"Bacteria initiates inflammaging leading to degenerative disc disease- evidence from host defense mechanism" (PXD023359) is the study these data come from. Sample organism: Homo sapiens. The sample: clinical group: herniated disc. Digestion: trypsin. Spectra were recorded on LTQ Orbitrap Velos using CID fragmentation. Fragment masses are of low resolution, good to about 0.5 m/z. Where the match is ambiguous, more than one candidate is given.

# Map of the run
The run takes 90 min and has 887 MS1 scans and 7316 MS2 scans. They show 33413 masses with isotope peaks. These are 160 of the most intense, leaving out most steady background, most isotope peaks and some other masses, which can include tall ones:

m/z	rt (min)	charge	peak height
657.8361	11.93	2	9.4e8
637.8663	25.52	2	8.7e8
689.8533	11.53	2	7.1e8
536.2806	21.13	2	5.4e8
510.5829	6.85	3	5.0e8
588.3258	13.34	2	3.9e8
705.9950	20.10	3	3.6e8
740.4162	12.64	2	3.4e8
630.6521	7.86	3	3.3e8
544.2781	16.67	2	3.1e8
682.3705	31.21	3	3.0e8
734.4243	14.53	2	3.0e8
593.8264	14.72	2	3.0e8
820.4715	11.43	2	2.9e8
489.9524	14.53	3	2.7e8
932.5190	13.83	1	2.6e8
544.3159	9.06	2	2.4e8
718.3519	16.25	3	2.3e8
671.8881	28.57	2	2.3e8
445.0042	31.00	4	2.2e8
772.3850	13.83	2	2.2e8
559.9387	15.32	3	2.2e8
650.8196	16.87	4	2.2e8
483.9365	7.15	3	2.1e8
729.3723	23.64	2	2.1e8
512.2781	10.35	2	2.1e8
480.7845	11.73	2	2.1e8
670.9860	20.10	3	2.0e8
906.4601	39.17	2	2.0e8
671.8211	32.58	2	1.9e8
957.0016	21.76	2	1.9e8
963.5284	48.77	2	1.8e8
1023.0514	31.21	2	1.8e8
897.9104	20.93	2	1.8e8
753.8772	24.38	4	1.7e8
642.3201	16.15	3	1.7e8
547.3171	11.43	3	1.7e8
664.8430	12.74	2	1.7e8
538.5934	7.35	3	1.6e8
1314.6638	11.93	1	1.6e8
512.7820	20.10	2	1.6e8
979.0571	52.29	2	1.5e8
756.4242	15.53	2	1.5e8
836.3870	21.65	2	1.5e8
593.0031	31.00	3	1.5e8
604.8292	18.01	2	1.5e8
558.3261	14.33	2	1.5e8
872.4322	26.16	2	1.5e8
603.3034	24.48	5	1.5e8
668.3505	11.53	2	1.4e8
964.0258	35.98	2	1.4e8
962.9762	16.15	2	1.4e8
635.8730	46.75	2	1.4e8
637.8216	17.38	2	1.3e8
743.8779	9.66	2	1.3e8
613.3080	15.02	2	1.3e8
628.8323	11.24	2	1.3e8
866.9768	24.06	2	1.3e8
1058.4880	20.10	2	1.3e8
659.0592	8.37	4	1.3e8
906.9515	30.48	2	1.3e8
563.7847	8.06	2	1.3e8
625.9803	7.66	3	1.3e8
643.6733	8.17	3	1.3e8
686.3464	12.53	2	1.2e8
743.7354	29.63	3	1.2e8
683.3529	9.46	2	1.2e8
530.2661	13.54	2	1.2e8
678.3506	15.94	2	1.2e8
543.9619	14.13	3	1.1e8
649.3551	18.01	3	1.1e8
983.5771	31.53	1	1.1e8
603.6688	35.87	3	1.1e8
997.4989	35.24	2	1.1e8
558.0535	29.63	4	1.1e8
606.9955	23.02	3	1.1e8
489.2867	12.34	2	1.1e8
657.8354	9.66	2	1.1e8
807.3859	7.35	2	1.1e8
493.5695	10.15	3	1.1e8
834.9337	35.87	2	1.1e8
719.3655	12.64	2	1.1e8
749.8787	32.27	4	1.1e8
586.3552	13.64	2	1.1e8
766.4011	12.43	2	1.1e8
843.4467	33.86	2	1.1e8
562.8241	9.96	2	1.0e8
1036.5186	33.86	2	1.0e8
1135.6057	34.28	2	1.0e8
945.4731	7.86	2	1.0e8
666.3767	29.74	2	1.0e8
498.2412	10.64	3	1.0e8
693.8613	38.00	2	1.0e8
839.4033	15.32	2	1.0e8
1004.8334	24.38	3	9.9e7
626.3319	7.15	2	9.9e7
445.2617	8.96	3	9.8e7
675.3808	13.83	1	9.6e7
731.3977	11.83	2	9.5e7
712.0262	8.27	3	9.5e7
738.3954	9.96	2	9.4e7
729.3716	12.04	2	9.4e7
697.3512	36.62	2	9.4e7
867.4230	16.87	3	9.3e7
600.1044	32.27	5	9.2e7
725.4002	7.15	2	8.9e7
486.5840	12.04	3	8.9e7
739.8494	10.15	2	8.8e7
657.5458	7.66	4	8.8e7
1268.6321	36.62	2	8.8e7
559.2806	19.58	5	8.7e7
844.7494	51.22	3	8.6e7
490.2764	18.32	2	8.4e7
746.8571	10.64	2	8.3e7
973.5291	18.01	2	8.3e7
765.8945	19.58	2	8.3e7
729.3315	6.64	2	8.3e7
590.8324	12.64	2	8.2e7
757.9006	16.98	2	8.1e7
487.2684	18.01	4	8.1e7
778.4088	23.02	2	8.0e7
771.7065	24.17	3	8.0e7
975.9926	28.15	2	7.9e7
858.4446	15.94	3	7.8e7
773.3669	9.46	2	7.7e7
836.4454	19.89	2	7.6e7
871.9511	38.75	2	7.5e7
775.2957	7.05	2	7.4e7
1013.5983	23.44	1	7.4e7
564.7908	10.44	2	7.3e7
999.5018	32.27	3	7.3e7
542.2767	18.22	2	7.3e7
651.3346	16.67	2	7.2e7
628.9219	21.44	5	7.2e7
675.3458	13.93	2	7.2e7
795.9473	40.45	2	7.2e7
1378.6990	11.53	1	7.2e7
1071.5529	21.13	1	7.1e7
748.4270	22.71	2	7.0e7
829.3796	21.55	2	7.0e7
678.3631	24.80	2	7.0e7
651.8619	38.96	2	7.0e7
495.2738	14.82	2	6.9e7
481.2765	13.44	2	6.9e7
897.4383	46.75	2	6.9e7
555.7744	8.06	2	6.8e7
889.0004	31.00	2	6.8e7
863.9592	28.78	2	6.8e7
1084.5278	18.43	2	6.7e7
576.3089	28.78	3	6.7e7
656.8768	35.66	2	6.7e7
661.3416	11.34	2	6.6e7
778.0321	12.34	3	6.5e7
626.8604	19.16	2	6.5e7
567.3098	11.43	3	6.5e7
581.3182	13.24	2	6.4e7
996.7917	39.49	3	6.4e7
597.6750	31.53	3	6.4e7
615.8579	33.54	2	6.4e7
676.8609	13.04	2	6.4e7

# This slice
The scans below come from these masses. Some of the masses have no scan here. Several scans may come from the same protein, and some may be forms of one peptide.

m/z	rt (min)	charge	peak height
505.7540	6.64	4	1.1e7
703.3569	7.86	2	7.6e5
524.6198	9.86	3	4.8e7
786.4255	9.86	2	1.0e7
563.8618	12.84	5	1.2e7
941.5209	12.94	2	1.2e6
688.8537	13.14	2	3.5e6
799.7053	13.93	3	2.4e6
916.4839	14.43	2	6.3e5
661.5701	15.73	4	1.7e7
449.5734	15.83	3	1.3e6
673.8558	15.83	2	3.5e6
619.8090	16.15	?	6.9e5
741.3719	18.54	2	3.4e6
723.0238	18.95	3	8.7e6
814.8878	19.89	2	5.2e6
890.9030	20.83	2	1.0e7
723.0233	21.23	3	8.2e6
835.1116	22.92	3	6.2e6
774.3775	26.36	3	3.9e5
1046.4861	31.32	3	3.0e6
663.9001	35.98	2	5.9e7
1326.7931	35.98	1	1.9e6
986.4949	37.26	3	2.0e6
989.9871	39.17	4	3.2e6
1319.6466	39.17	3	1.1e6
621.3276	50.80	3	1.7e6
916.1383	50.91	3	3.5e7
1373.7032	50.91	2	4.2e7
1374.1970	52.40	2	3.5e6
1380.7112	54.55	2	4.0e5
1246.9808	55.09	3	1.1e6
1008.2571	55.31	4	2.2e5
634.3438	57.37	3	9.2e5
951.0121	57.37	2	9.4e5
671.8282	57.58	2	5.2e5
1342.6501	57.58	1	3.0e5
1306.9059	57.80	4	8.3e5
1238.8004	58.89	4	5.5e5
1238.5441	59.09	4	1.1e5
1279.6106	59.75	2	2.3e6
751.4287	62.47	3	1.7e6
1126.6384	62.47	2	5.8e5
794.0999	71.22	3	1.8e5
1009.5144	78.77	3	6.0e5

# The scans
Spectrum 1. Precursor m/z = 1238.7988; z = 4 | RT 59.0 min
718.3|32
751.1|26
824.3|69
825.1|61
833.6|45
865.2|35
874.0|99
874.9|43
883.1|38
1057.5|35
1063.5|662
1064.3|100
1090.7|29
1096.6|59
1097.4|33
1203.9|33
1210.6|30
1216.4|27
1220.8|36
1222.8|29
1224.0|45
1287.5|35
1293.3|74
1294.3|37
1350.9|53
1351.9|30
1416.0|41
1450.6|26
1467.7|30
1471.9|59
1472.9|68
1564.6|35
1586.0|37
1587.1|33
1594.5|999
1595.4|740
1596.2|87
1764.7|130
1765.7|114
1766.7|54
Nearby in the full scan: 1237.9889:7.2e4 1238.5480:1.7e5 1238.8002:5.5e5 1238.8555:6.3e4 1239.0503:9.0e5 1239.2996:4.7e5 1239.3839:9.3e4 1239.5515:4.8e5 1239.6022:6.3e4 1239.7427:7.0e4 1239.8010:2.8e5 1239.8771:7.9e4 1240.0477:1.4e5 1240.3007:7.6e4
Fragment ions:
1594.5: y25²⁺
1063.5: y25³⁺
1764.7: b14
1765.7: b14 M+1
874.0: b14-H2O²⁺
1293.3: y20²⁺
1350.9: y21²⁺
833.6: b13²⁺
883.1: b14²⁺
1287.5: b10
1564.6: b12
1090.7: y8
1450.6: b11
Best candidate: FYQIEGDRYDYNTVPFNEDDPMSWTEDYLAWWPKPMEFR with an M+1 precursor, probability 0.45; or FYQIEGDRYDYNTVPFN[Deamidated]EDDPMSWTEDYLAWWPKPMEFR, probability 0.25
A deamidated peptide is hard to tell from a heavier isotope of the unmodified one.
From: Cartilage intermediate layer protein 1 (CILP, O75339), if the peptide is right

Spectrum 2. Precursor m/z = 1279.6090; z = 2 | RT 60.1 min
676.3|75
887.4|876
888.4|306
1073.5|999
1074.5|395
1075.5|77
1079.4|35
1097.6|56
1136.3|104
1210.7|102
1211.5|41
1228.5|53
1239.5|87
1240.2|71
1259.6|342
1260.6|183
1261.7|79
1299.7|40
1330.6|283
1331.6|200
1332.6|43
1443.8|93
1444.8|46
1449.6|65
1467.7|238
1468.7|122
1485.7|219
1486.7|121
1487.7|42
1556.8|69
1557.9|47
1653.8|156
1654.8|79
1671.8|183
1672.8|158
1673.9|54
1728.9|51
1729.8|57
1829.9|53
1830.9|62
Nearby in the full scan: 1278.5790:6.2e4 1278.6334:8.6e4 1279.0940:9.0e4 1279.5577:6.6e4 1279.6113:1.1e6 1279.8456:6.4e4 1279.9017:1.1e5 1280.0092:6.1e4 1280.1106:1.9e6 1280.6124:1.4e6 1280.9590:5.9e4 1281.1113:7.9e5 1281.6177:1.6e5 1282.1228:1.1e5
Fragment ions:
1073.5: y8
887.4: y7 or b9
1074.5: y8 M+1
1259.6: y9
1330.6: y10
1467.7: b14-H2O
1485.7: b14
1331.6: y10 M+1
1260.6: y9 M+1
1671.8: b15 or y13
1653.8: b15-H2O
1468.7: b14-H2O M+1
1486.7: b14 M+1
1136.3: y19²⁺
1210.7: b12-H2O
1443.8: y11
676.3: y5
1556.8: y12
1830.9: y15 M+1
1729.8: y14 M+1
1097.6: b11-H2O
1228.5: b12
1829.9: y15
1728.9: y14
1557.9: y12 M+1
1444.8: y11 M+1
1211.5: b12-H2O M+1
1299.7: b13
Best candidate: EGTPASWTGDLLAWWPNPQEFR, probability 0.99
From: Cartilage intermediate layer protein 2 (CILP2, Q8IUL8)

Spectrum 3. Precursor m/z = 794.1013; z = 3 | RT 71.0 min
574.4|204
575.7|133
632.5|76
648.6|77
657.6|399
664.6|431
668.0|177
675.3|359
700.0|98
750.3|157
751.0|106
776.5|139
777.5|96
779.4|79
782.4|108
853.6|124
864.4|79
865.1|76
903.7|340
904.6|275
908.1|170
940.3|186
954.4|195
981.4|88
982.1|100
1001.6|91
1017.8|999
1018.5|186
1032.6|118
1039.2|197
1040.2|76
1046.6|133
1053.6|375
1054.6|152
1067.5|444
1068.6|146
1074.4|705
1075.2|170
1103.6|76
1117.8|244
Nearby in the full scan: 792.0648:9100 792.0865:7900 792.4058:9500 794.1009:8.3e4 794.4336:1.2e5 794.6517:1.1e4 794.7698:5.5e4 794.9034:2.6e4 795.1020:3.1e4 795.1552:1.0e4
Fragment ions:
1017.8: b19²⁺
1074.4: b20²⁺
664.6: y12²⁺
1053.6: b10
675.3: y6
903.7: y8
1117.8: b21²⁺ or y10
574.4: y5
668.0: b13²⁺
1054.6: b10 M+1
1046.6: y9
853.6: b16²⁺
632.5: b12²⁺
Best candidate: VPTADLEDVLPLAE[Methyl]DITNILSK, probability 0.30; or VPTADLEDVLPLAED[Methyl]ITNILSK, probability 0.05
Too few site-determining ions to place the modification firmly.
From: Vitamin D-binding protein (GC, P02774), if the peptide is right

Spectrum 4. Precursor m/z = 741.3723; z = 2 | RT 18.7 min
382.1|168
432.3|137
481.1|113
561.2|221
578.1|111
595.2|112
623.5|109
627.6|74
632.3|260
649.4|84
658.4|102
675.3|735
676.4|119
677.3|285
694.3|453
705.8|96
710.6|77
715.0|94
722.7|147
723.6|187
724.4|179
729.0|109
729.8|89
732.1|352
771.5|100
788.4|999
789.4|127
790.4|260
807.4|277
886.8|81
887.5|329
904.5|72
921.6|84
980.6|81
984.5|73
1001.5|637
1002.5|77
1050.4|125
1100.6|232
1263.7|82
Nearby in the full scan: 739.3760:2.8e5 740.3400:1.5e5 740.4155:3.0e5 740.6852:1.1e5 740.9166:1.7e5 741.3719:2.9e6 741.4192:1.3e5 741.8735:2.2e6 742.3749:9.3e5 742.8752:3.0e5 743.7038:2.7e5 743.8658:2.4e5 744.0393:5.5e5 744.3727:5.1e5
Fragment ions:
788.4: y6
675.3: y5
1001.5: y8
694.3: b6
732.1: parent-H2O²⁺
887.5: y7
677.3: b6-NH3
807.4: b7
632.3: y10²⁺
790.4: b7-NH3
1100.6: y9
561.2: y4
382.1: b3
432.3: y3
1050.4: b9
676.4: y5 M+1
595.2: b5
705.8: y11²⁺
921.6: b8
1263.7: y10
1002.5: y8 M+1
984.5: y8-NH3
904.5: b8-NH3
Best candidate: AFYVNVLNEEQR, probability 0.99
From: Catalase (CAT, P04040)

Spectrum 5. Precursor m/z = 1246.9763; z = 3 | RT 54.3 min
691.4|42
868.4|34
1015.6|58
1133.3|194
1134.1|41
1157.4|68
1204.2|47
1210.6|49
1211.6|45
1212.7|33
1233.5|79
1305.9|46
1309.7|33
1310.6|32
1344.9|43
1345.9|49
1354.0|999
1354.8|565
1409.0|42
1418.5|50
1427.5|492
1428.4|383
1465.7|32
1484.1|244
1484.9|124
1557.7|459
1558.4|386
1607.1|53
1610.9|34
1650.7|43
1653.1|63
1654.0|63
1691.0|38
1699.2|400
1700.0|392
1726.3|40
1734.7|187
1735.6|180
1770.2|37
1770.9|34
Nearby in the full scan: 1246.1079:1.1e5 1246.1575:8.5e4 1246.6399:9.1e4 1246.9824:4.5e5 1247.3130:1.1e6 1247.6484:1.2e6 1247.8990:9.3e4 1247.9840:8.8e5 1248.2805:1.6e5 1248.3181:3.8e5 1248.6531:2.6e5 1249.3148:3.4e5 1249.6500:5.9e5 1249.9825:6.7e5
Fragment ions:
1354.0: y24²⁺
1427.5: y25²⁺
1557.7: y27²⁺
1699.2: y30²⁺
1484.1: y26²⁺
1133.3: y30³⁺
1734.7: y31²⁺ or b32²⁺
1653.1: b31²⁺
1015.6: b10-H2O
1607.1: y28²⁺
1210.6: y9
1204.2: y21-H2O²⁺
1211.6: y9 M+1
1770.2: y32²⁺
868.4: b9-H2O
1309.7: y10
1310.6: y10 M+1
Best candidate: TVAAPSVFIFPPSDEQLKSGTASVVC[Propionamide]LLNNFYPR, probability 0.35
From: Immunoglobulin kappa light chain (P0DOX7) (or a close relative), if the peptide is right

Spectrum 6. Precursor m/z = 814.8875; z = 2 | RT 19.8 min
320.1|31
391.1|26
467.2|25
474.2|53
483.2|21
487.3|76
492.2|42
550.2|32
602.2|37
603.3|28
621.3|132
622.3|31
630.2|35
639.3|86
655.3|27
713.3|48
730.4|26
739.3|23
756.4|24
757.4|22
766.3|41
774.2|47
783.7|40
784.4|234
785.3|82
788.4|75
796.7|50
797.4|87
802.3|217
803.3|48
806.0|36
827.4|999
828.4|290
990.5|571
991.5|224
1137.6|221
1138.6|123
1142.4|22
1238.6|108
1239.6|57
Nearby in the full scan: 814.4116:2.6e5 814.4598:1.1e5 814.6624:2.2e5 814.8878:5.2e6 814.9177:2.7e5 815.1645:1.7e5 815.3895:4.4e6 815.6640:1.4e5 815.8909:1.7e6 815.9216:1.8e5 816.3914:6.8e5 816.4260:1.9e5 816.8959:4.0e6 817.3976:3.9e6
Fragment ions:
827.4: b7
828.4: b7 M+1
784.4: y8-H2O
802.3: y8
1238.6: y12-H2O
785.3: y8-H2O M+1
487.3: y5-H2O
803.3: y8 M+1
713.3: b6-NH3
806.0: parent-H2O²⁺
730.4: b6
Best candidate: [Acetyl]-MAQYGHPSPLGMAAR, probability 0.45
From: Ubiquitin-associated and SH3 domain-containing protein B (UBASH3B, Q8TF42), if the peptide is right

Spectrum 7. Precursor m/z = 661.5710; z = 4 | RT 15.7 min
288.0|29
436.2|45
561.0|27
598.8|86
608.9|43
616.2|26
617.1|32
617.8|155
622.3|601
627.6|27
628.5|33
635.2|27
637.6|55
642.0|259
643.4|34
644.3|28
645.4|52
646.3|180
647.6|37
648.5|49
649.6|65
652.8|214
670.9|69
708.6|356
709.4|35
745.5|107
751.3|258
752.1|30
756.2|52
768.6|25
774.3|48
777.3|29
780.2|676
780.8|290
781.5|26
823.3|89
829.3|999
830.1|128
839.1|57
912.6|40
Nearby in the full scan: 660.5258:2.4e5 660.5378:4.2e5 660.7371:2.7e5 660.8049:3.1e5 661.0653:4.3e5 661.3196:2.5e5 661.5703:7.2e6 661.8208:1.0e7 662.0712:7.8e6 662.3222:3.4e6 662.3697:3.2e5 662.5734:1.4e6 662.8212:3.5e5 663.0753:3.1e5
Fragment ions:
829.3: y20³⁺
780.2: y19³⁺
708.6: y17³⁺
642.0: y15³⁺
751.3: y18³⁺
598.8: y14³⁺
645.4: y5-NH3
436.2: y3
777.3: y6
Best candidate: GTFSQLSELHC[Propionamide]DKLHVDPENFR, probability 0.60
From: Hemoglobin subunit delta (HBD, P02042) (or a close relative), if the peptide is right

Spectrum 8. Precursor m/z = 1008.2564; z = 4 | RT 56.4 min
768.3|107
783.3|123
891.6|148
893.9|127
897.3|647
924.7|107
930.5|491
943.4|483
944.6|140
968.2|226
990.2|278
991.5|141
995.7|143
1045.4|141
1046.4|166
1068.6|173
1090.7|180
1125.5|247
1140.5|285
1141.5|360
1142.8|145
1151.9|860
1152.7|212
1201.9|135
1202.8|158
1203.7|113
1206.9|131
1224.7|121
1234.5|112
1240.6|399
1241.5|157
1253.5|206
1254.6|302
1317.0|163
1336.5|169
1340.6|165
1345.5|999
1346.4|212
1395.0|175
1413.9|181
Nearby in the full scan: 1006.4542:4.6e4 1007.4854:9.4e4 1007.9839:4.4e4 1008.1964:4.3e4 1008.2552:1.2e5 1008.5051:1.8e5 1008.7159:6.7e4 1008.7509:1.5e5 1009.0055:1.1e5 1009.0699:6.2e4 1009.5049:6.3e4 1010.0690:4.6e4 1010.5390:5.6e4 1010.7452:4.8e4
Fragment ions:
1345.5: y23²⁺
1151.9: y19²⁺
897.3: y23³⁺
930.5: y24³⁺
943.4: y8
1240.6: y32³⁺
1125.5: y29³⁺
1413.9: y12 or b24²⁺
1090.7: y9
1395.0: y24²⁺
1068.6: y27³⁺
1340.6: b11
1317.0: y22²⁺ or y11
944.6: y8 M+1
1206.9: y31³⁺
768.3: y19³⁺
Best candidate: FYTEDGNWDLVGNN[Deamidated]TPIFFIRDPILFPSFIHSQK with an M+1 precursor, probability 0.40; or FYTEDGNWDLVGN[Deamidated]NTPIFFIRDPILFPSFIHSQK with an M+1 precursor, probability 0.40
From: Catalase (CAT, P04040)

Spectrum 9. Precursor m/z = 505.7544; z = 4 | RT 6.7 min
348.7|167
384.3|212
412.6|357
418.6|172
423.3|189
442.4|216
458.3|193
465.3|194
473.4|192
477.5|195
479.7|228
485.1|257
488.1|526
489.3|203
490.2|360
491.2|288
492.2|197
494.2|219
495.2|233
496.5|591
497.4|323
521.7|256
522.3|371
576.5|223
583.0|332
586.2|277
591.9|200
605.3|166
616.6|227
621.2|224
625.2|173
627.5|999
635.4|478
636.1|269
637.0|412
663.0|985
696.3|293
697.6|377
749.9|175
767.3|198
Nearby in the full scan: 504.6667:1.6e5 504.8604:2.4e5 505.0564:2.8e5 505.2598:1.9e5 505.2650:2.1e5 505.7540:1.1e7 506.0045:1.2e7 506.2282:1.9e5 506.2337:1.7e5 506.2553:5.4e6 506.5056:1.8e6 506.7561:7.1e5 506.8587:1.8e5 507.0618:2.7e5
Fragment ions:
627.5: b12²⁺
663.0: b13²⁺
522.3: y4
696.3: y5
384.3: y6²⁺
591.9: b11²⁺
767.3: y6
458.3: b4
423.3: y3
749.9: b14²⁺
Best candidate: SVRDPERPGTSAAC[Propionamide]VEFK, probability 0.75
From: Cartilage intermediate layer protein 2 (CILP2, Q8IUL8), if the peptide is right

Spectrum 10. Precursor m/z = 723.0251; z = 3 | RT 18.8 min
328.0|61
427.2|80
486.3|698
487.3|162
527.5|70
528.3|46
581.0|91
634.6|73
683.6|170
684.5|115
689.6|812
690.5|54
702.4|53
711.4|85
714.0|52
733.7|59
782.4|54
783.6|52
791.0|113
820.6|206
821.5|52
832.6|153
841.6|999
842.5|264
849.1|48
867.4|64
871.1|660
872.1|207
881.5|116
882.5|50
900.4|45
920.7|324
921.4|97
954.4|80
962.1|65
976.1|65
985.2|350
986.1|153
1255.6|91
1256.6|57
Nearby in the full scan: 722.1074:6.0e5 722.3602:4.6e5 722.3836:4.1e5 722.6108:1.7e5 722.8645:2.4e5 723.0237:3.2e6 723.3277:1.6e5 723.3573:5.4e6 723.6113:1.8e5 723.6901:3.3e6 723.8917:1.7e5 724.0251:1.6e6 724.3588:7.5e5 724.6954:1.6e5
Fragment ions: no assignments
Best candidate: no peptide assigned

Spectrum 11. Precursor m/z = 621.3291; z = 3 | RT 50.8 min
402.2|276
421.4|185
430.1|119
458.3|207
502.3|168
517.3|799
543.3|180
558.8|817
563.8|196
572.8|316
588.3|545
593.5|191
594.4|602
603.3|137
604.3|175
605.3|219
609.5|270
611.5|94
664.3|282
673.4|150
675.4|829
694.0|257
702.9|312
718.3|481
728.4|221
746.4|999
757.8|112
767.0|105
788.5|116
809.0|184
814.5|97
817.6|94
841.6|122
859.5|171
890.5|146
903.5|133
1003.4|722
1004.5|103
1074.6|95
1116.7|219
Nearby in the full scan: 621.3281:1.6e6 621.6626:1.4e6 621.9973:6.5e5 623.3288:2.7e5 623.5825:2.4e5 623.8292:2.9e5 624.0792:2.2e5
Fragment ions:
746.4: b6
675.4: b5
558.8: y10²⁺
1003.4: y9
594.4: y11²⁺
728.4: b6-H2O
1116.7: y10
809.0: b14²⁺
859.5: b7
502.3: y9²⁺
841.6: b7-H2O
788.5: y7
1004.5: y9 M+1
1074.6: b9
Best candidate: LEREFAIQSQITEAAR, probability 0.90
From: FERM domain-containing protein 4A (FRMD4A, Q9P2Q2)

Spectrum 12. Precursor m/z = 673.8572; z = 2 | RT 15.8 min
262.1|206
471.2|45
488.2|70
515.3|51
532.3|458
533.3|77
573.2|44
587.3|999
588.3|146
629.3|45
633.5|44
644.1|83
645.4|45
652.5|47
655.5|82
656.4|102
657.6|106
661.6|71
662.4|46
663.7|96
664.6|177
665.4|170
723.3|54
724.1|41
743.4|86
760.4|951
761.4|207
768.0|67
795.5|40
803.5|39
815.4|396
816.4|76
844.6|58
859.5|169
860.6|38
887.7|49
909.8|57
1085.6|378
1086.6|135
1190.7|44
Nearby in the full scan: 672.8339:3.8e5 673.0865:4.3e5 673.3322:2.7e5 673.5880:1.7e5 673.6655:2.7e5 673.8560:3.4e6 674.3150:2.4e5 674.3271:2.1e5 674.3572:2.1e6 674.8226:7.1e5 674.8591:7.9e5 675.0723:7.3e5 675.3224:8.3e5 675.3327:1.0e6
Fragment ions:
587.3: y5
760.4: b6
532.3: b4
815.4: y7
1085.6: b9
761.4: b6 M+1
262.1: y2
859.5: b7
588.3: y5 M+1
1086.6: b9 M+1
743.4: b6-NH3
533.3: b4 M+1
816.4: y7 M+1
488.2: y4
515.3: b4-NH3
471.2: y4-NH3
645.4: b5
1190.7: y10
860.6: b7 M+1
Best candidate: RLFN[Deamidated]LDVPESR, probability 0.99
From: Cartilage intermediate layer protein 1 (CILP, O75339)

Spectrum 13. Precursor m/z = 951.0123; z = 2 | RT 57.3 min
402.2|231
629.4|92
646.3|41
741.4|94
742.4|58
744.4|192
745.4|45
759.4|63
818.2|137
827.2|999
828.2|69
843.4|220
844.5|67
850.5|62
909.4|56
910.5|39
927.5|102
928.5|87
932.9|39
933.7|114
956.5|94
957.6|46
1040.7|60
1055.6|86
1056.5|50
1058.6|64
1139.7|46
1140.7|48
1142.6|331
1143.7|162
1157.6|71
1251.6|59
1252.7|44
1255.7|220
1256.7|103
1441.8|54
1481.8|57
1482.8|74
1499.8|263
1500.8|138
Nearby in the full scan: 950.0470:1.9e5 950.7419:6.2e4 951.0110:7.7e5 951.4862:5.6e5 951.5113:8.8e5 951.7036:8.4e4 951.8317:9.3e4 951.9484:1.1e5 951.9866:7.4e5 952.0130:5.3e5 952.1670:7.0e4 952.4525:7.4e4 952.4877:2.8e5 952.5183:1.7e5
Fragment ions:
827.2: y15²⁺
1142.6: y11
1499.8: b13
402.2: y4
1255.7: y12
843.4: y8
744.4: y7
1143.7: y11 M+1
1500.8: b13 M+1
1256.7: y12 M+1
927.5: b8-H2O
741.4: b6-H2O
956.5: y9
629.4: y6
1055.6: y10
1482.8: b13-NH3
1157.6: b10
844.5: y8 M+1
1058.6: b9
759.4: b6
1040.7: b9-H2O
1481.8: b13-H2O
1441.8: y13
1056.5: y10 M+1
1140.7: b10-NH3
957.6: y9 M+1
1139.7: b10-H2O
745.4: y7 M+1
646.3: b5
Best candidate: FTPNWLSVLVDNLPGTK, probability 0.99
From: Tumor necrosis factor receptor superfamily member 11B (TNFRSF11B, O00300)

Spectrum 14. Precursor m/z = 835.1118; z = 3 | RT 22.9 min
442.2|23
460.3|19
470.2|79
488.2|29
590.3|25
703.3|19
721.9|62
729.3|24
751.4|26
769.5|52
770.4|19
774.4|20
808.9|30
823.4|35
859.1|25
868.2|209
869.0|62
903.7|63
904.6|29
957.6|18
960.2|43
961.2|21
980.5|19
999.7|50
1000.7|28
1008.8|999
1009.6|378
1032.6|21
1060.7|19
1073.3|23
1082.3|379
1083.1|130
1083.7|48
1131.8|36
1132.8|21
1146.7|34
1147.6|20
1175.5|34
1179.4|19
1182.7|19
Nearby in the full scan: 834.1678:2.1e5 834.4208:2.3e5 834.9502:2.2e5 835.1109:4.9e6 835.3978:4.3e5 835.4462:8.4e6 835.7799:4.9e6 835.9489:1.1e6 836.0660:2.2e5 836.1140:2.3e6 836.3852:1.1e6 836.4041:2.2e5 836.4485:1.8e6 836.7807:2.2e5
Fragment ions:
1008.8: y21²⁺
1082.3: y22²⁺
868.2: y18²⁺
470.2: b5-H2O
903.7: y19²⁺
769.5: b8
960.2: y20²⁺
1131.8: y23²⁺
488.2: b5
590.3: y5
774.4: y7
770.4: b8 M+1
Best candidate: GPSVFPLAPSSKSTSGGTAALGC[Propionamide]LVK, probability 0.70
From: Immunoglobulin gamma-1 heavy chain (P0DOX5) (or a close relative), if the peptide is right

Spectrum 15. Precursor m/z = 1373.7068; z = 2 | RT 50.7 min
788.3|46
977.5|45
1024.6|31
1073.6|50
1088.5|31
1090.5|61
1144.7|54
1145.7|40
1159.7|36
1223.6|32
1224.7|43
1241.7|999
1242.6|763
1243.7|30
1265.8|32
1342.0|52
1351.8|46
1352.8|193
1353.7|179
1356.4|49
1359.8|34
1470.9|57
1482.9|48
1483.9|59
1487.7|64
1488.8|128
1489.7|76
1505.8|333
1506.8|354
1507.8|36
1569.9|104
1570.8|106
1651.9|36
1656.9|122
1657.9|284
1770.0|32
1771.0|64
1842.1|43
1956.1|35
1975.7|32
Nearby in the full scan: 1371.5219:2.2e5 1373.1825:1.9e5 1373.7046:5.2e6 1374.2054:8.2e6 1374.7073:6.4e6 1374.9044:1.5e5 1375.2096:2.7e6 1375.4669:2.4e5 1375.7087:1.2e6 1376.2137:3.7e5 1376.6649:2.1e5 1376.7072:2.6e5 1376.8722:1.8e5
Fragment ions:
1241.7: y12
1242.6: y12 M+1
1506.8: b13 M+1
1505.8: b13
1352.8: y13-NH3
1353.7: y13-NH3 M+1
1488.8: b13-NH3
1656.9: y16
1570.8: y15 M+1
1569.9: y15
1489.7: b13-NH3 M+1
1487.7: b13-H2O
1090.5: b9
1144.7: y11
1073.6: b9-NH3
1482.9: y14
1351.8: y13-H2O
788.3: y7
977.5: b8
1145.7: y11 M+1
1159.7: b10-H2O
1359.8: b12-H2O
1223.6: y12-H2O
1770.0: y17
Best candidate: WLYLSENALSSLQPGALDDVENLAK, probability 0.90
From: Chondroadherin (CHAD, O15335)

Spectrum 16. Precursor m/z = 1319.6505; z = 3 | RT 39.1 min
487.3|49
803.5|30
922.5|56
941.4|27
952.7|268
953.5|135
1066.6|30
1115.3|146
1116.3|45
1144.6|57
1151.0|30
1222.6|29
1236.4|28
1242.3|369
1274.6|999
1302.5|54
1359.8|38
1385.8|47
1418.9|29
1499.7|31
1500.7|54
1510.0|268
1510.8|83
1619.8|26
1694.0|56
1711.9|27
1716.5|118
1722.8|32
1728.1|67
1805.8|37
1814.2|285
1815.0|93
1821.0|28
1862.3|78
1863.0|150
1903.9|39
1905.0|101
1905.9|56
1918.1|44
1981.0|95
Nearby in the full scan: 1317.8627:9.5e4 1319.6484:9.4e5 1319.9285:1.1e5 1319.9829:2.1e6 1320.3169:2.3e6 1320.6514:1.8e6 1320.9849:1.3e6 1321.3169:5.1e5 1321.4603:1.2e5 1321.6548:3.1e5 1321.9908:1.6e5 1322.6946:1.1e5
Fragment ions:
952.7: y17²⁺
1115.3: y20²⁺
1862.3: y35²⁺
922.5: b9-H2O
1694.0: y15
487.3: y4
1385.8: y12
1903.9: y17
1499.7: y13
1151.0: y21²⁺
1222.6: y11
Best candidate: HPPPVPAEDPAAFSMLAPLDPLGHNYGVYTVTDQSPR, probability 0.90
From: Cartilage intermediate layer protein 2 (CILP2, Q8IUL8)

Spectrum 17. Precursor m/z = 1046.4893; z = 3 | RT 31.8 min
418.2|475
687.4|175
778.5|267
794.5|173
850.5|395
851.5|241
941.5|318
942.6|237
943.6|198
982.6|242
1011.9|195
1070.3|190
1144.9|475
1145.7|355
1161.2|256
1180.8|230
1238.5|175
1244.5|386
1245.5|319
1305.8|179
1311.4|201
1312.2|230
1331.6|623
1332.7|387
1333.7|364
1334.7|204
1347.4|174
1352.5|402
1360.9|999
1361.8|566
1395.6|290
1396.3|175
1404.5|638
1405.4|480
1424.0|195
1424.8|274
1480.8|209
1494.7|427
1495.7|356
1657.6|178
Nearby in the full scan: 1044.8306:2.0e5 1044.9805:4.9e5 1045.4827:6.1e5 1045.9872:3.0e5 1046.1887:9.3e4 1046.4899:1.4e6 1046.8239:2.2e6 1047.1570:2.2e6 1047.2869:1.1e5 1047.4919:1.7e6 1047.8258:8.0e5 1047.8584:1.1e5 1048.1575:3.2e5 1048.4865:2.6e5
Fragment ions:
1360.9: b22²⁺
1404.5: b23²⁺
1331.6: y11
418.2: y4
1144.9: y19²⁺
1494.7: y12
850.5: b7
1332.7: y11 M+1
1244.5: y10
1495.7: y12 M+1
1245.5: y10 M+1
941.5: y8
1395.6: b23-H2O²⁺ or b23-NH3²⁺
778.5: y7
851.5: b7 M+1
942.6: y8 M+1
1180.8: b19²⁺
1480.8: b13
1311.4: b21²⁺
1424.0: y24²⁺
1305.8: a12
1657.6: y13
Best candidate: YKPFSQVPTGEVFYYSC[Propionamide]EYNFVSPSK, probability 0.75
From: Complement factor H-related protein 1 (CFHR1, Q03591) (or a close relative), if the peptide is right

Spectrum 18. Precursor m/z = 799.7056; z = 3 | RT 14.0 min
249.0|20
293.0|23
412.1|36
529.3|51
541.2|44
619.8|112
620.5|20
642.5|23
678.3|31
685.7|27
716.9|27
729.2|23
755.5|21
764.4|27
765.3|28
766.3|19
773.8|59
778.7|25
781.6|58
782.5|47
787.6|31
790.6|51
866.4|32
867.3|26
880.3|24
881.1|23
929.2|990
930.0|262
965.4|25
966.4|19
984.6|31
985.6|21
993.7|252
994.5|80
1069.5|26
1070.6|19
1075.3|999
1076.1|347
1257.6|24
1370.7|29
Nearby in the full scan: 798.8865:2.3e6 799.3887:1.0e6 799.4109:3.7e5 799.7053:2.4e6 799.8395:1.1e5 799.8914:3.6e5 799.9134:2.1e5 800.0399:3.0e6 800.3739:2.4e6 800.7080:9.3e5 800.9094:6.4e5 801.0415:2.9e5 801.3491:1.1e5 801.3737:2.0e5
Fragment ions:
1075.3: y18²⁺
929.2: y16²⁺
993.7: y17²⁺
619.8: y16³⁺
541.2: b4
412.1: b3
678.3: y6
880.3: y15²⁺
249.0: b2
Best candidate: TFYEPGEE[Methyl]ITYSC[Carbamidomethyl]KPGYVSR, probability 0.25; or TFYEPGE[Methyl]EITYSC[Carbamidomethyl]KPGYVSR, probability 0.10
Too few site-determining ions to place the modification firmly.
From: Beta-2-glycoprotein 1 (APOH, P02749), if the peptide is right

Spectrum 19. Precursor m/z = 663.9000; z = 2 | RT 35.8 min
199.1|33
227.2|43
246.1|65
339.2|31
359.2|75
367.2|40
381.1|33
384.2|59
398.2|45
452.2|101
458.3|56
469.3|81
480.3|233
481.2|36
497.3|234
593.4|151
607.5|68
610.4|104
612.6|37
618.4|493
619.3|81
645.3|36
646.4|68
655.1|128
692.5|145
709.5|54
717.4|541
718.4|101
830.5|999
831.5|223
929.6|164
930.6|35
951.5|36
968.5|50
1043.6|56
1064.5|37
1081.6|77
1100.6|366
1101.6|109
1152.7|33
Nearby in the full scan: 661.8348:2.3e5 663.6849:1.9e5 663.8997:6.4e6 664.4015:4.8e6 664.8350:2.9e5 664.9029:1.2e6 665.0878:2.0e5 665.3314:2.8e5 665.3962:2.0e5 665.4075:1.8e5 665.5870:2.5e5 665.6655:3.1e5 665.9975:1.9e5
Fragment ions:
830.5: y7
717.4: y6
618.4: y5
1100.6: y10
497.3: b5
480.3: b5-NH3
831.5: y7 M+1
929.6: y8
593.4: b6-NH3
692.5: b7-NH3
655.1: parent-H2O²⁺
1101.6: y10 M+1
610.4: b6
718.4: y6 M+1
619.3: y5 M+1
469.3: a5
1081.6: b10
607.5: y11²⁺
246.1: y2
1043.6: y9
458.3: y4
709.5: b7
968.5: b9
398.2: b4
227.2: b2
481.2: b5-NH3 M+1
951.5: b9-NH3
930.6: y8 M+1
381.1: b4-NH3
1152.7: b11
199.1: a2
Best candidate: LLGNVLVC[Carbamidomethyl]VLAR, probability 0.99
From: Hemoglobin subunit delta (HBD, P02042) (or a close relative)

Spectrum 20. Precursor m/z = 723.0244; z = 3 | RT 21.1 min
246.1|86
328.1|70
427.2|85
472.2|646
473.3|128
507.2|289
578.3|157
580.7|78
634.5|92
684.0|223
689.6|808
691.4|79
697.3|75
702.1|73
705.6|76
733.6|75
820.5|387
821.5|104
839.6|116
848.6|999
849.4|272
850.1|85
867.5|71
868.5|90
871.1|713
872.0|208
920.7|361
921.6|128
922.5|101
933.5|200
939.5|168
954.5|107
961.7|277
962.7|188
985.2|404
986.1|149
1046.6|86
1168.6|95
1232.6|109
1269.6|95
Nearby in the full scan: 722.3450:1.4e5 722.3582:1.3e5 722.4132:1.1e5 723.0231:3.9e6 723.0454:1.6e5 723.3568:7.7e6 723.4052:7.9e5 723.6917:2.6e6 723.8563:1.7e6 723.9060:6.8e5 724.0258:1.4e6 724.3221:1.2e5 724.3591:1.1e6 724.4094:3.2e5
Fragment ions: no assignments
Best candidate: not identified

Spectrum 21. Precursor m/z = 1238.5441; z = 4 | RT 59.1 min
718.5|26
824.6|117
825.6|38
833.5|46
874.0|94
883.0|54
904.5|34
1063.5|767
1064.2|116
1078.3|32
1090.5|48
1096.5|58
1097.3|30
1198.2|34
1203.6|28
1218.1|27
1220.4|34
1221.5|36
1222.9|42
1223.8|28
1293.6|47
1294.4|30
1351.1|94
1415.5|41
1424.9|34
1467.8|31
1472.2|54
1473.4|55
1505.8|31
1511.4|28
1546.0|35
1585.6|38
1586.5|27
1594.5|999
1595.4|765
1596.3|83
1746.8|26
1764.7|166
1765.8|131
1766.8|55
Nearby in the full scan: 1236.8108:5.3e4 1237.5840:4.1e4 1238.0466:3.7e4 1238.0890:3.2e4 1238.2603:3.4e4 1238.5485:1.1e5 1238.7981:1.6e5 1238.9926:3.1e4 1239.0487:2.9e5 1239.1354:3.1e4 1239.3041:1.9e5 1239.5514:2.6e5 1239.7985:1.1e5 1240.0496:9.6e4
Fragment ions:
1594.5: y25²⁺
1063.5: y25³⁺
1764.7: b14
1765.8: b14 M+1
874.0: b14-H2O²⁺
883.0: b14²⁺
1472.2: y23²⁺
1090.5: y8
833.5: b13²⁺
904.5: y7
1078.3: y16²⁺
Best candidate: FYQIEGDRYDYNTVPFNEDDPMSWTEDYLAWWPKPMEFR, probability 0.90
From: Cartilage intermediate layer protein 1 (CILP, O75339)

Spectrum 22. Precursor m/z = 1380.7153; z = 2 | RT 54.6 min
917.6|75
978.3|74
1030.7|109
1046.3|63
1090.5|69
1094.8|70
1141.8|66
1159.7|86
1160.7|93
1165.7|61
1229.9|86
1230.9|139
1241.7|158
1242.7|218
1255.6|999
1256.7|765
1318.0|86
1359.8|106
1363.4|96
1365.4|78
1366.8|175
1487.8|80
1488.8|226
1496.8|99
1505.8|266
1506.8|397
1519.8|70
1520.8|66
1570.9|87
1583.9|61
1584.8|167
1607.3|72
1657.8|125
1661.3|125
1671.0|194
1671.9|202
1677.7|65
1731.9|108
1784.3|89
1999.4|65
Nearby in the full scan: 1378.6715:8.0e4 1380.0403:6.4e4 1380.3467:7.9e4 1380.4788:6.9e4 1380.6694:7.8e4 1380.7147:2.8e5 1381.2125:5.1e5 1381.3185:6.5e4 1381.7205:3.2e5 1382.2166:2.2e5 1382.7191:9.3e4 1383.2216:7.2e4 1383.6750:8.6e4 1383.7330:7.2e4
Fragment ions: no assignments
Best candidate: none found

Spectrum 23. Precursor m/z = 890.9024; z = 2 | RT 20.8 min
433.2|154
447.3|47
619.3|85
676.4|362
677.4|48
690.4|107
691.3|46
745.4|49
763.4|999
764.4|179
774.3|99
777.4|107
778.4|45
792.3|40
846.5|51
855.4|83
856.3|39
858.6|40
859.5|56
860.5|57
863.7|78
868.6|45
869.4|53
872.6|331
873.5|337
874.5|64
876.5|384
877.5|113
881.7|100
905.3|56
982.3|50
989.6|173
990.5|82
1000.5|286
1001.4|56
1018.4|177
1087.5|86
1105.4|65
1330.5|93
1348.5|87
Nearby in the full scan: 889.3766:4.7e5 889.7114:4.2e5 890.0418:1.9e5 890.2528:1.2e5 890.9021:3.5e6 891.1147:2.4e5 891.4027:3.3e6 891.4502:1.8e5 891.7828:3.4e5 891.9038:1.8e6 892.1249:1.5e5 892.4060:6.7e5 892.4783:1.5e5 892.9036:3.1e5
Fragment ions:
763.4: y6
876.5: y7
676.4: y5
1000.5: b9-H2O
764.4: y6 M+1
1018.4: b9
877.5: y7 M+1
881.7: parent-H2O²⁺
1087.5: b10-H2O
1105.4: b10
859.5: y7-NH3
905.3: b8
745.4: y6-H2O
677.4: y5 M+1
447.3: y3
Best candidate: DAVQNC[Carbamidomethyl]C[Carbamidomethyl]GISKTE[Methyl]ER, probability 0.15; or DAVQNC[Carbamidomethyl]C[Carbamidomethyl]GISKTEE[Methyl]R, probability 0.15; or DAVQNC[Carbamidomethyl]C[Carbamidomethyl]GISK[Methyl]TEER, probability 0.05
Too few site-determining ions to place the modification firmly.
From: Cartilage intermediate layer protein 1 (CILP, O75339), if the peptide is right

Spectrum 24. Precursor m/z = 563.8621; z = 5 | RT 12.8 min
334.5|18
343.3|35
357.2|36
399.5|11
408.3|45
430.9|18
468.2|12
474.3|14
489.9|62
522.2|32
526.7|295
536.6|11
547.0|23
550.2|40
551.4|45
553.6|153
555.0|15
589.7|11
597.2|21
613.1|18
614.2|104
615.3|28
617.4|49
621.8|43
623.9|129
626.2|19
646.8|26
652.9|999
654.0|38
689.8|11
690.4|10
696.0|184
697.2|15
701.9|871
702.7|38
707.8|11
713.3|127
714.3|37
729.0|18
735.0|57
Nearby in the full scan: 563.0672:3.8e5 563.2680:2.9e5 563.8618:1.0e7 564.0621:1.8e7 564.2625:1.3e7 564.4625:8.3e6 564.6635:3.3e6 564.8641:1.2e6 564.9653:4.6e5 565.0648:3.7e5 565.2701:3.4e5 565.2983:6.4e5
Fragment ions: no assignments
Best candidate: unidentified

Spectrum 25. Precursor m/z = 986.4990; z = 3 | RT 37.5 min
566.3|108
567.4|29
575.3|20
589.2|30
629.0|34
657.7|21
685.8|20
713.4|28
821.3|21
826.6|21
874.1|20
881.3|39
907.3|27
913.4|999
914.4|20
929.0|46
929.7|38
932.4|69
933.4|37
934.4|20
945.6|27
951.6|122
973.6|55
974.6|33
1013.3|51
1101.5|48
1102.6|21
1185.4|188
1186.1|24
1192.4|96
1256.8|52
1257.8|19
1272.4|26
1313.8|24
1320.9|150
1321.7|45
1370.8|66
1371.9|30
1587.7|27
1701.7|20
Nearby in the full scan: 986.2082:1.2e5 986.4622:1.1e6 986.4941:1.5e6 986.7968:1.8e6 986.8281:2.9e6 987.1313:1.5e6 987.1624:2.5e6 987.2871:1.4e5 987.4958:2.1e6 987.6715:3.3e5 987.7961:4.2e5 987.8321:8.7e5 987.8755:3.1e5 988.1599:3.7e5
Fragment ions:
913.4: y25³⁺
1185.4: y22²⁺
1320.9: y24²⁺
566.3: y5
1370.8: y13
973.6: y8
1256.8: y11
1013.3: y19²⁺
1101.5: b10
929.0: y17²⁺
933.4: b8
629.0: y11²⁺
974.6: y8 M+1
1371.9: y13 M+1
589.2: b5
567.4: y5 M+1
713.4: y6
1587.7: b14
1272.4: y23²⁺
1313.8: y12
826.6: y7
1102.6: b10 M+1
1701.7: b16
1257.8: y11 M+1
Best candidate: YGPPC[Propionamide]PSC[Carbamidomethyl]PAPEFLGGPSVFLFPPKPK, probability 0.85
From: Immunoglobulin heavy constant gamma 4 (IGHG4, P01861)

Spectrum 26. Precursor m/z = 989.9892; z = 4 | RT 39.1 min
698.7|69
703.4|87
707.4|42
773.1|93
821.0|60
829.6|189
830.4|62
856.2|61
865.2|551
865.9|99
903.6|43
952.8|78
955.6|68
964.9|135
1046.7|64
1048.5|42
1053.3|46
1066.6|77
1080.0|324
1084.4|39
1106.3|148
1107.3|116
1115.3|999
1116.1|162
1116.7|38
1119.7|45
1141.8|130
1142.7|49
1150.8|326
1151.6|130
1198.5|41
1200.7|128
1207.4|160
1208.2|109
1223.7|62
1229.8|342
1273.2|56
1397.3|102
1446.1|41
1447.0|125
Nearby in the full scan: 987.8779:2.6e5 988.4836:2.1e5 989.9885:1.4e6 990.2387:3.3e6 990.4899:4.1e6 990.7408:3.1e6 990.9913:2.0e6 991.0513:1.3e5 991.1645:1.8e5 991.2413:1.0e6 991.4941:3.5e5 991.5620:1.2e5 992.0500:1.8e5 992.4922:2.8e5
The same neutral mass as scan 16, in a different charge state and at about the same time. Shared peaks include scan 16's y17²⁺, y20²⁺ and y21²⁺.
Fragment ions:
1115.3: y20²⁺
865.2: b17²⁺
1229.8: b24²⁺
1150.8: y21²⁺
829.6: b16²⁺
1207.4: y22²⁺
964.9: b28³⁺
1141.8: y21-H2O²⁺
773.1: b15²⁺
703.4: y6
952.8: y17²⁺
903.6: y8
707.4: b14²⁺
1048.5: y9-H2O
1446.1: b28²⁺
Best candidate: HPPPVPAEDPAAFSMLAPLDPLGHNYGVYTVTDQSPR, probability 0.90
From: Cartilage intermediate layer protein 2 (CILP2, Q8IUL8)

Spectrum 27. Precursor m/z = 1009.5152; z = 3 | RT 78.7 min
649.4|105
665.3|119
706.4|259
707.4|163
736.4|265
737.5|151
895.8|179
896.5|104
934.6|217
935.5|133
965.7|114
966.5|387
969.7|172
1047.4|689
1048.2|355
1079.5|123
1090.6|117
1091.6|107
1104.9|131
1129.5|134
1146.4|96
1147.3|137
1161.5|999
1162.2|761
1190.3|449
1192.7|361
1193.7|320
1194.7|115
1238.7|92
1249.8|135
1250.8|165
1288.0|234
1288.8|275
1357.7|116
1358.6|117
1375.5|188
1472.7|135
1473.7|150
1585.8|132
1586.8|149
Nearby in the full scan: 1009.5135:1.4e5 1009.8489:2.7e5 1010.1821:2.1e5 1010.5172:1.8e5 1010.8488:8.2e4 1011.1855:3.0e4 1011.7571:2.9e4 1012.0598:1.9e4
Fragment ions:
1161.5: b22²⁺
1047.4: b20²⁺
1192.7: b11
1193.7: b11 M+1
1288.8: b13-H2O
736.4: b7
706.4: y6
1288.0: b25²⁺
934.6: y8
895.8: b17²⁺
737.5: b7 M+1
1249.8: b12
935.5: y8 M+1
1104.9: b21²⁺
1079.5: b10
665.3: b6
1090.6: y10
649.4: y5
Best candidate: LPIIDIAPMDIGGPEQEFGVDIGPVC[Propionamide]FL, probability 0.35
From: Collagen alpha-1(II) chain (COL2A1, P02458), if the peptide is right

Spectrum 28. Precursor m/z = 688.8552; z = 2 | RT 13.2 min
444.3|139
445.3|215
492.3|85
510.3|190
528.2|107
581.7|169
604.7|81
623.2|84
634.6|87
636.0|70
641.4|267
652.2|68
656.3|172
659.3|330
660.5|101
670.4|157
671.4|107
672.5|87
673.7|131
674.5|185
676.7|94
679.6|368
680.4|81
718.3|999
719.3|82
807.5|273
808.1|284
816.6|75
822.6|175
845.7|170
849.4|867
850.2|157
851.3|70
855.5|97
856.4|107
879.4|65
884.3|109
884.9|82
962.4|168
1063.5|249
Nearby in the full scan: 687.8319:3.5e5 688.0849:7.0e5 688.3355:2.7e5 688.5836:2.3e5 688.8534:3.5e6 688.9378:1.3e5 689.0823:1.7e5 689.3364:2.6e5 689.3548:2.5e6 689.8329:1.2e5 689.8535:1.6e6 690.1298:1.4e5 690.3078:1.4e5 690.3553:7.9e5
Fragment ions:
718.3: y6
849.4: y7
679.6: parent-H2O²⁺
659.3: b6
641.4: b6-H2O
1063.5: y9
510.3: b5-H2O
962.4: y8
528.2: b5
719.3: y6 M+1
Best candidate: TLVTIMPQGSC[Carbamidomethyl]R[Methyl], probability 0.85
From: Cartilage intermediate layer protein 2 (CILP2, Q8IUL8)

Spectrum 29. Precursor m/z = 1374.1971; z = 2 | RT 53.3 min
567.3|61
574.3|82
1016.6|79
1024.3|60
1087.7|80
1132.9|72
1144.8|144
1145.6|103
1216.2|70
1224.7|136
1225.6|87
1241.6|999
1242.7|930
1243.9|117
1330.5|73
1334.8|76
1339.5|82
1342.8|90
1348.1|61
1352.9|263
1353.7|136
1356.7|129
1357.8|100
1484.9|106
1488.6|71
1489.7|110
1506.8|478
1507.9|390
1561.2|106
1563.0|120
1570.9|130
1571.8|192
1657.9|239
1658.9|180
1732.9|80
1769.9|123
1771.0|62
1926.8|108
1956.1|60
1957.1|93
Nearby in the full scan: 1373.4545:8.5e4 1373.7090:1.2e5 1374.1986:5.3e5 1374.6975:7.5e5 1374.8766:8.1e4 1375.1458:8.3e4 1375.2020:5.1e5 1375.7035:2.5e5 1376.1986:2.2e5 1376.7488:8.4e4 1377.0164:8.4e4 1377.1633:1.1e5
Fragment ions:
1241.6: y12
1242.7: y12 M+1
1506.8: b13
1507.9: b13 M+1
1657.9: y16
1658.9: y16 M+1
1144.8: y11
1224.7: y12-NH3 or y23²⁺
1570.9: y15
1489.7: b13-NH3
1145.6: y11 M+1
574.3: y5
1087.7: y10
1016.6: y9
1956.1: y19
Best candidate: WLYLSENALSSLQ[Deamidated]PGALDDVENLAK, probability 0.85
From: Chondroadherin (CHAD, O15335)

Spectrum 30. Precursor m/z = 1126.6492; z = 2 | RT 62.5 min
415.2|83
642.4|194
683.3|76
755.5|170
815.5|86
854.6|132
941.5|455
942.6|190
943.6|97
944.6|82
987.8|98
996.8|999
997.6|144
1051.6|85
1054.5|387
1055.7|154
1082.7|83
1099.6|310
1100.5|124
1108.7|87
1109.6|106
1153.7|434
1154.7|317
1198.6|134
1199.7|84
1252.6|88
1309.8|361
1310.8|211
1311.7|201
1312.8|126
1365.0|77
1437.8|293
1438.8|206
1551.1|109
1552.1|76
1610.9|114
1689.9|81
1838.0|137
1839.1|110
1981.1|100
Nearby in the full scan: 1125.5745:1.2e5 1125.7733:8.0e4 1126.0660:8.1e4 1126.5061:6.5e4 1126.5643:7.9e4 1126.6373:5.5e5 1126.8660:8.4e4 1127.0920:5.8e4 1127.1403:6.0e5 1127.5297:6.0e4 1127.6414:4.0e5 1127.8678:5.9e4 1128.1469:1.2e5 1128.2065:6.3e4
Fragment ions:
996.8: y18²⁺
941.5: y8
1153.7: y10
1054.5: y9
1309.8: y12
1154.7: y10 M+1
1099.6: b10
1437.8: y13
1310.8: y12 M+1
1438.8: y13 M+1
1311.7: b12
642.4: y5
942.6: y8 M+1
755.5: y6
1055.7: y9 M+1
1838.0: b17
1198.6: b11
854.6: y7
1312.8: b12 M+1
1100.5: b10 M+1
1610.9: b15
1839.1: b17 M+1
1551.1: y14
1981.1: b18
987.8: y18-H2O²⁺
1252.6: y11
815.5: b7
1199.7: b11 M+1
415.2: y3
1552.1: y14 M+1
Best candidate: FLPSEQIQGVVISVINLE[Methyl]PR, probability 0.90
From: Cartilage intermediate layer protein 1 (CILP, O75339)

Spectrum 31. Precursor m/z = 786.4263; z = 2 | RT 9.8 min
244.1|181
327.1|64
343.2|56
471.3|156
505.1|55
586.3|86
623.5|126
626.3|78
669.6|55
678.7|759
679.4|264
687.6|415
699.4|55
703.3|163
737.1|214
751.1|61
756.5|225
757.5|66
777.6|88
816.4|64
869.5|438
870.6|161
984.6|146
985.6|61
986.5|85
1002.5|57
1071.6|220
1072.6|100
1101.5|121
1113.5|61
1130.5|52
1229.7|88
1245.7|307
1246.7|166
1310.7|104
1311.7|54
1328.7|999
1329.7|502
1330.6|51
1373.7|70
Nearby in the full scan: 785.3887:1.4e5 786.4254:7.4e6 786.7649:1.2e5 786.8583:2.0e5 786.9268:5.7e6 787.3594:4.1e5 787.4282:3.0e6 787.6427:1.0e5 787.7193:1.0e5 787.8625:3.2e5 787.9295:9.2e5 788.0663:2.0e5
Fragment ions:
1328.7: b12
1329.7: b12 M+1
869.5: y8
687.6: y12²⁺
1245.7: y11
756.5: y7
1071.6: y10
737.1: y13²⁺
244.1: y2
1246.7: y11 M+1
703.3: b6
870.6: y8 M+1
471.3: y4
984.6: y9
623.5: y11²⁺
1101.5: b10
1310.7: b12-H2O
1072.6: y10 M+1
1229.7: b11
777.6: parent-H2O²⁺
586.3: y5
986.5: b9
1373.7: y12
757.5: y7 M+1
816.4: b7
327.1: b3
985.6: y9 M+1
343.2: y3
699.4: y6
Best candidate: VVQC[Propionamide]SDLGLDKVPK, probability 0.90
From: Decorin (DCN, P07585)

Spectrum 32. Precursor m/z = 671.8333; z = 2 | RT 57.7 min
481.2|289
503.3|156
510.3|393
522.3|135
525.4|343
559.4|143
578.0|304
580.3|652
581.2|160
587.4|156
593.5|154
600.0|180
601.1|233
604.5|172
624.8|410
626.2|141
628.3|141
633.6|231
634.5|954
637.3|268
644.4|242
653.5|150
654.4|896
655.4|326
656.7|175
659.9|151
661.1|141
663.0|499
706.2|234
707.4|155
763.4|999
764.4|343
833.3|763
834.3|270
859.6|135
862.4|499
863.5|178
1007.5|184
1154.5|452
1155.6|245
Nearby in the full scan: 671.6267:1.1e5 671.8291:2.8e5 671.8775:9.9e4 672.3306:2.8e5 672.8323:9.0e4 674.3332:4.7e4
Fragment ions:
763.4: y7
833.3: b8
580.3: b5
663.0: parent-H2O²⁺
862.4: y8
1154.5: b10
510.3: y4
764.4: y7 M+1
481.2: b4
834.3: b8 M+1
637.3: b6
1155.6: b10 M+1
706.2: y6
1007.5: b9
863.5: y8 M+1
581.2: b5 M+1
Best candidate: FGFEVGPVC[Propionamide]FLG, probability 0.90
From: Collagen alpha-1(XI) chain (COL11A1, P12107)

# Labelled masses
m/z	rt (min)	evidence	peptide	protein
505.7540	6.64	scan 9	SVRDPERPGTSAAC[Propionamide]VEFK (uncertain)	CILP2, if the peptide is right
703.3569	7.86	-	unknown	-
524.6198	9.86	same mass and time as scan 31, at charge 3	VVQC[Propionamide]SDLGLDKVPK	DCN
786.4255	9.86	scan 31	VVQC[Propionamide]SDLGLDKVPK	DCN
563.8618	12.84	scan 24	unknown	-
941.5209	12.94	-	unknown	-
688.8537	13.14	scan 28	TLVTIMPQGSC[Carbamidomethyl]R[Methyl]	CILP2
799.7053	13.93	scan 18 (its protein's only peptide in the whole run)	TFYEPGEE[Methyl]ITYSC[Carbamidomethyl]KPGYVSR (only a guess)	APOH, if the peptide is right (rests on one peptide)
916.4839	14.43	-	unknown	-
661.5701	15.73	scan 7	GTFSQLSELHC[Propionamide]DKLHVDPENFR (uncertain)	HBD (or a close relative), if the peptide is right
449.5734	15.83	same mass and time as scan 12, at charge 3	RLFN[Deamidated]LDVPESR	CILP
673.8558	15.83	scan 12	RLFN[Deamidated]LDVPESR	CILP
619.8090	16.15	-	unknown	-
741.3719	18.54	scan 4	AFYVNVLNEEQR	CAT
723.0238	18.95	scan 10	unknown	-
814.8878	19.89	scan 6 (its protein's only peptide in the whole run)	[Acetyl]-MAQYGHPSPLGMAAR (only a guess)	UBASH3B, if the peptide is right (rests on one peptide)
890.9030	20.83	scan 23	DAVQNC[Carbamidomethyl]C[Carbamidomethyl]GISKTE[Methyl]ER (only a guess)	CILP, if the peptide is right
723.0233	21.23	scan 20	unknown	-
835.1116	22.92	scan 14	GPSVFPLAPSSKSTSGGTAALGC[Propionamide]LVK (uncertain)	Immunoglobulin gamma-1 heavy chain (P0DOX5) (or a close relative), if the peptide is right
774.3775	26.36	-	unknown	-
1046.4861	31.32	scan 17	YKPFSQVPTGEVFYYSC[Propionamide]EYNFVSPSK (uncertain)	CFHR1 (or a close relative), if the peptide is right
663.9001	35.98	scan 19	LLGNVLVC[Carbamidomethyl]VLAR	HBD (or a close relative)
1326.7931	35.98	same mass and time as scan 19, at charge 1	LLGNVLVC[Carbamidomethyl]VLAR	HBD (or a close relative)
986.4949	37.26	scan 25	YGPPC[Propionamide]PSC[Carbamidomethyl]PAPEFLGGPSVFLFPPKPK	IGHG4
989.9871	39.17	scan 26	HPPPVPAEDPAAFSMLAPLDPLGHNYGVYTVTDQSPR	CILP2
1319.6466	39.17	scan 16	HPPPVPAEDPAAFSMLAPLDPLGHNYGVYTVTDQSPR	CILP2
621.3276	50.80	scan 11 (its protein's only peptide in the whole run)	LEREFAIQSQITEAAR	FRMD4A (rests on one peptide)
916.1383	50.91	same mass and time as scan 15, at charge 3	WLYLSENALSSLQPGALDDVENLAK	CHAD
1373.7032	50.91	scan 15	WLYLSENALSSLQPGALDDVENLAK	CHAD
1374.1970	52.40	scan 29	WLYLSENALSSLQ[Deamidated]PGALDDVENLAK	CHAD
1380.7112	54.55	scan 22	unknown	-
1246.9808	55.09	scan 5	TVAAPSVFIFPPSDEQLKSGTASVVC[Propionamide]LLNNFYPR (only a guess)	Immunoglobulin kappa light chain (P0DOX7) (or a close relative), if the peptide is right
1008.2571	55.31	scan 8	FYTEDGNWDLVGNN[Deamidated]TPIFFIRDPILFPSFIHSQK with an M+1 precursor (uncertain)	CAT
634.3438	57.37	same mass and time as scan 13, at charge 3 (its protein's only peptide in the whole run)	FTPNWLSVLVDNLPGTK	TNFRSF11B (rests on one peptide)
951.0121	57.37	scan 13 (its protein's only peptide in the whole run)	FTPNWLSVLVDNLPGTK	TNFRSF11B (rests on one peptide)
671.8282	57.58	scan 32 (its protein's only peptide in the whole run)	FGFEVGPVC[Propionamide]FLG	COL11A1 (rests on one peptide)
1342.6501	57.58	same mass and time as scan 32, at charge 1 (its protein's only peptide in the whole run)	FGFEVGPVC[Propionamide]FLG	COL11A1 (rests on one peptide)
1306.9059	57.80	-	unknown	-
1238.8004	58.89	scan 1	FYQIEGDRYDYNTVPFNEDDPMSWTEDYLAWWPKPMEFR with an M+1 precursor (only a guess)	CILP, if the peptide is right
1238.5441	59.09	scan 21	FYQIEGDRYDYNTVPFNEDDPMSWTEDYLAWWPKPMEFR	CILP
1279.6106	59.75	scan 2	EGTPASWTGDLLAWWPNPQEFR	CILP2
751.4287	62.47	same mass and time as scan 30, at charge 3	FLPSEQIQGVVISVINLE[Methyl]PR	CILP
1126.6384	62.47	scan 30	FLPSEQIQGVVISVINLE[Methyl]PR	CILP
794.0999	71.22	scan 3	VPTADLEDVLPLAE[Methyl]DITNILSK (only a guess)	GC, if the peptide is right
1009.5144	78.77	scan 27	LPIIDIAPMDIGGPEQEFGVDIGPVC[Propionamide]FL (only a guess)	COL2A1, if the peptide is right

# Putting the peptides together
- Scans 2, 16, 26 and 28: 3 peptides of Cartilage intermediate layer protein 2 (CILP2, Q8IUL8). These scans cover residues 916-937, 1008-1019 and 1034-1070 of its 1156 residues. Scan 9 may belong here too.
- Scans 4 and 8: 2 peptides of Catalase (CAT, P04040). These scans cover residues 136-169 and 445-456 of its 527 residues.
- Scans 12, 21 and 30: 3 peptides of Cartilage intermediate layer protein 1 (CILP, O75339). These scans cover residues 740-750, 764-783 and 914-952 of its 1184 residues. Scans 1 and 23 may belong here too.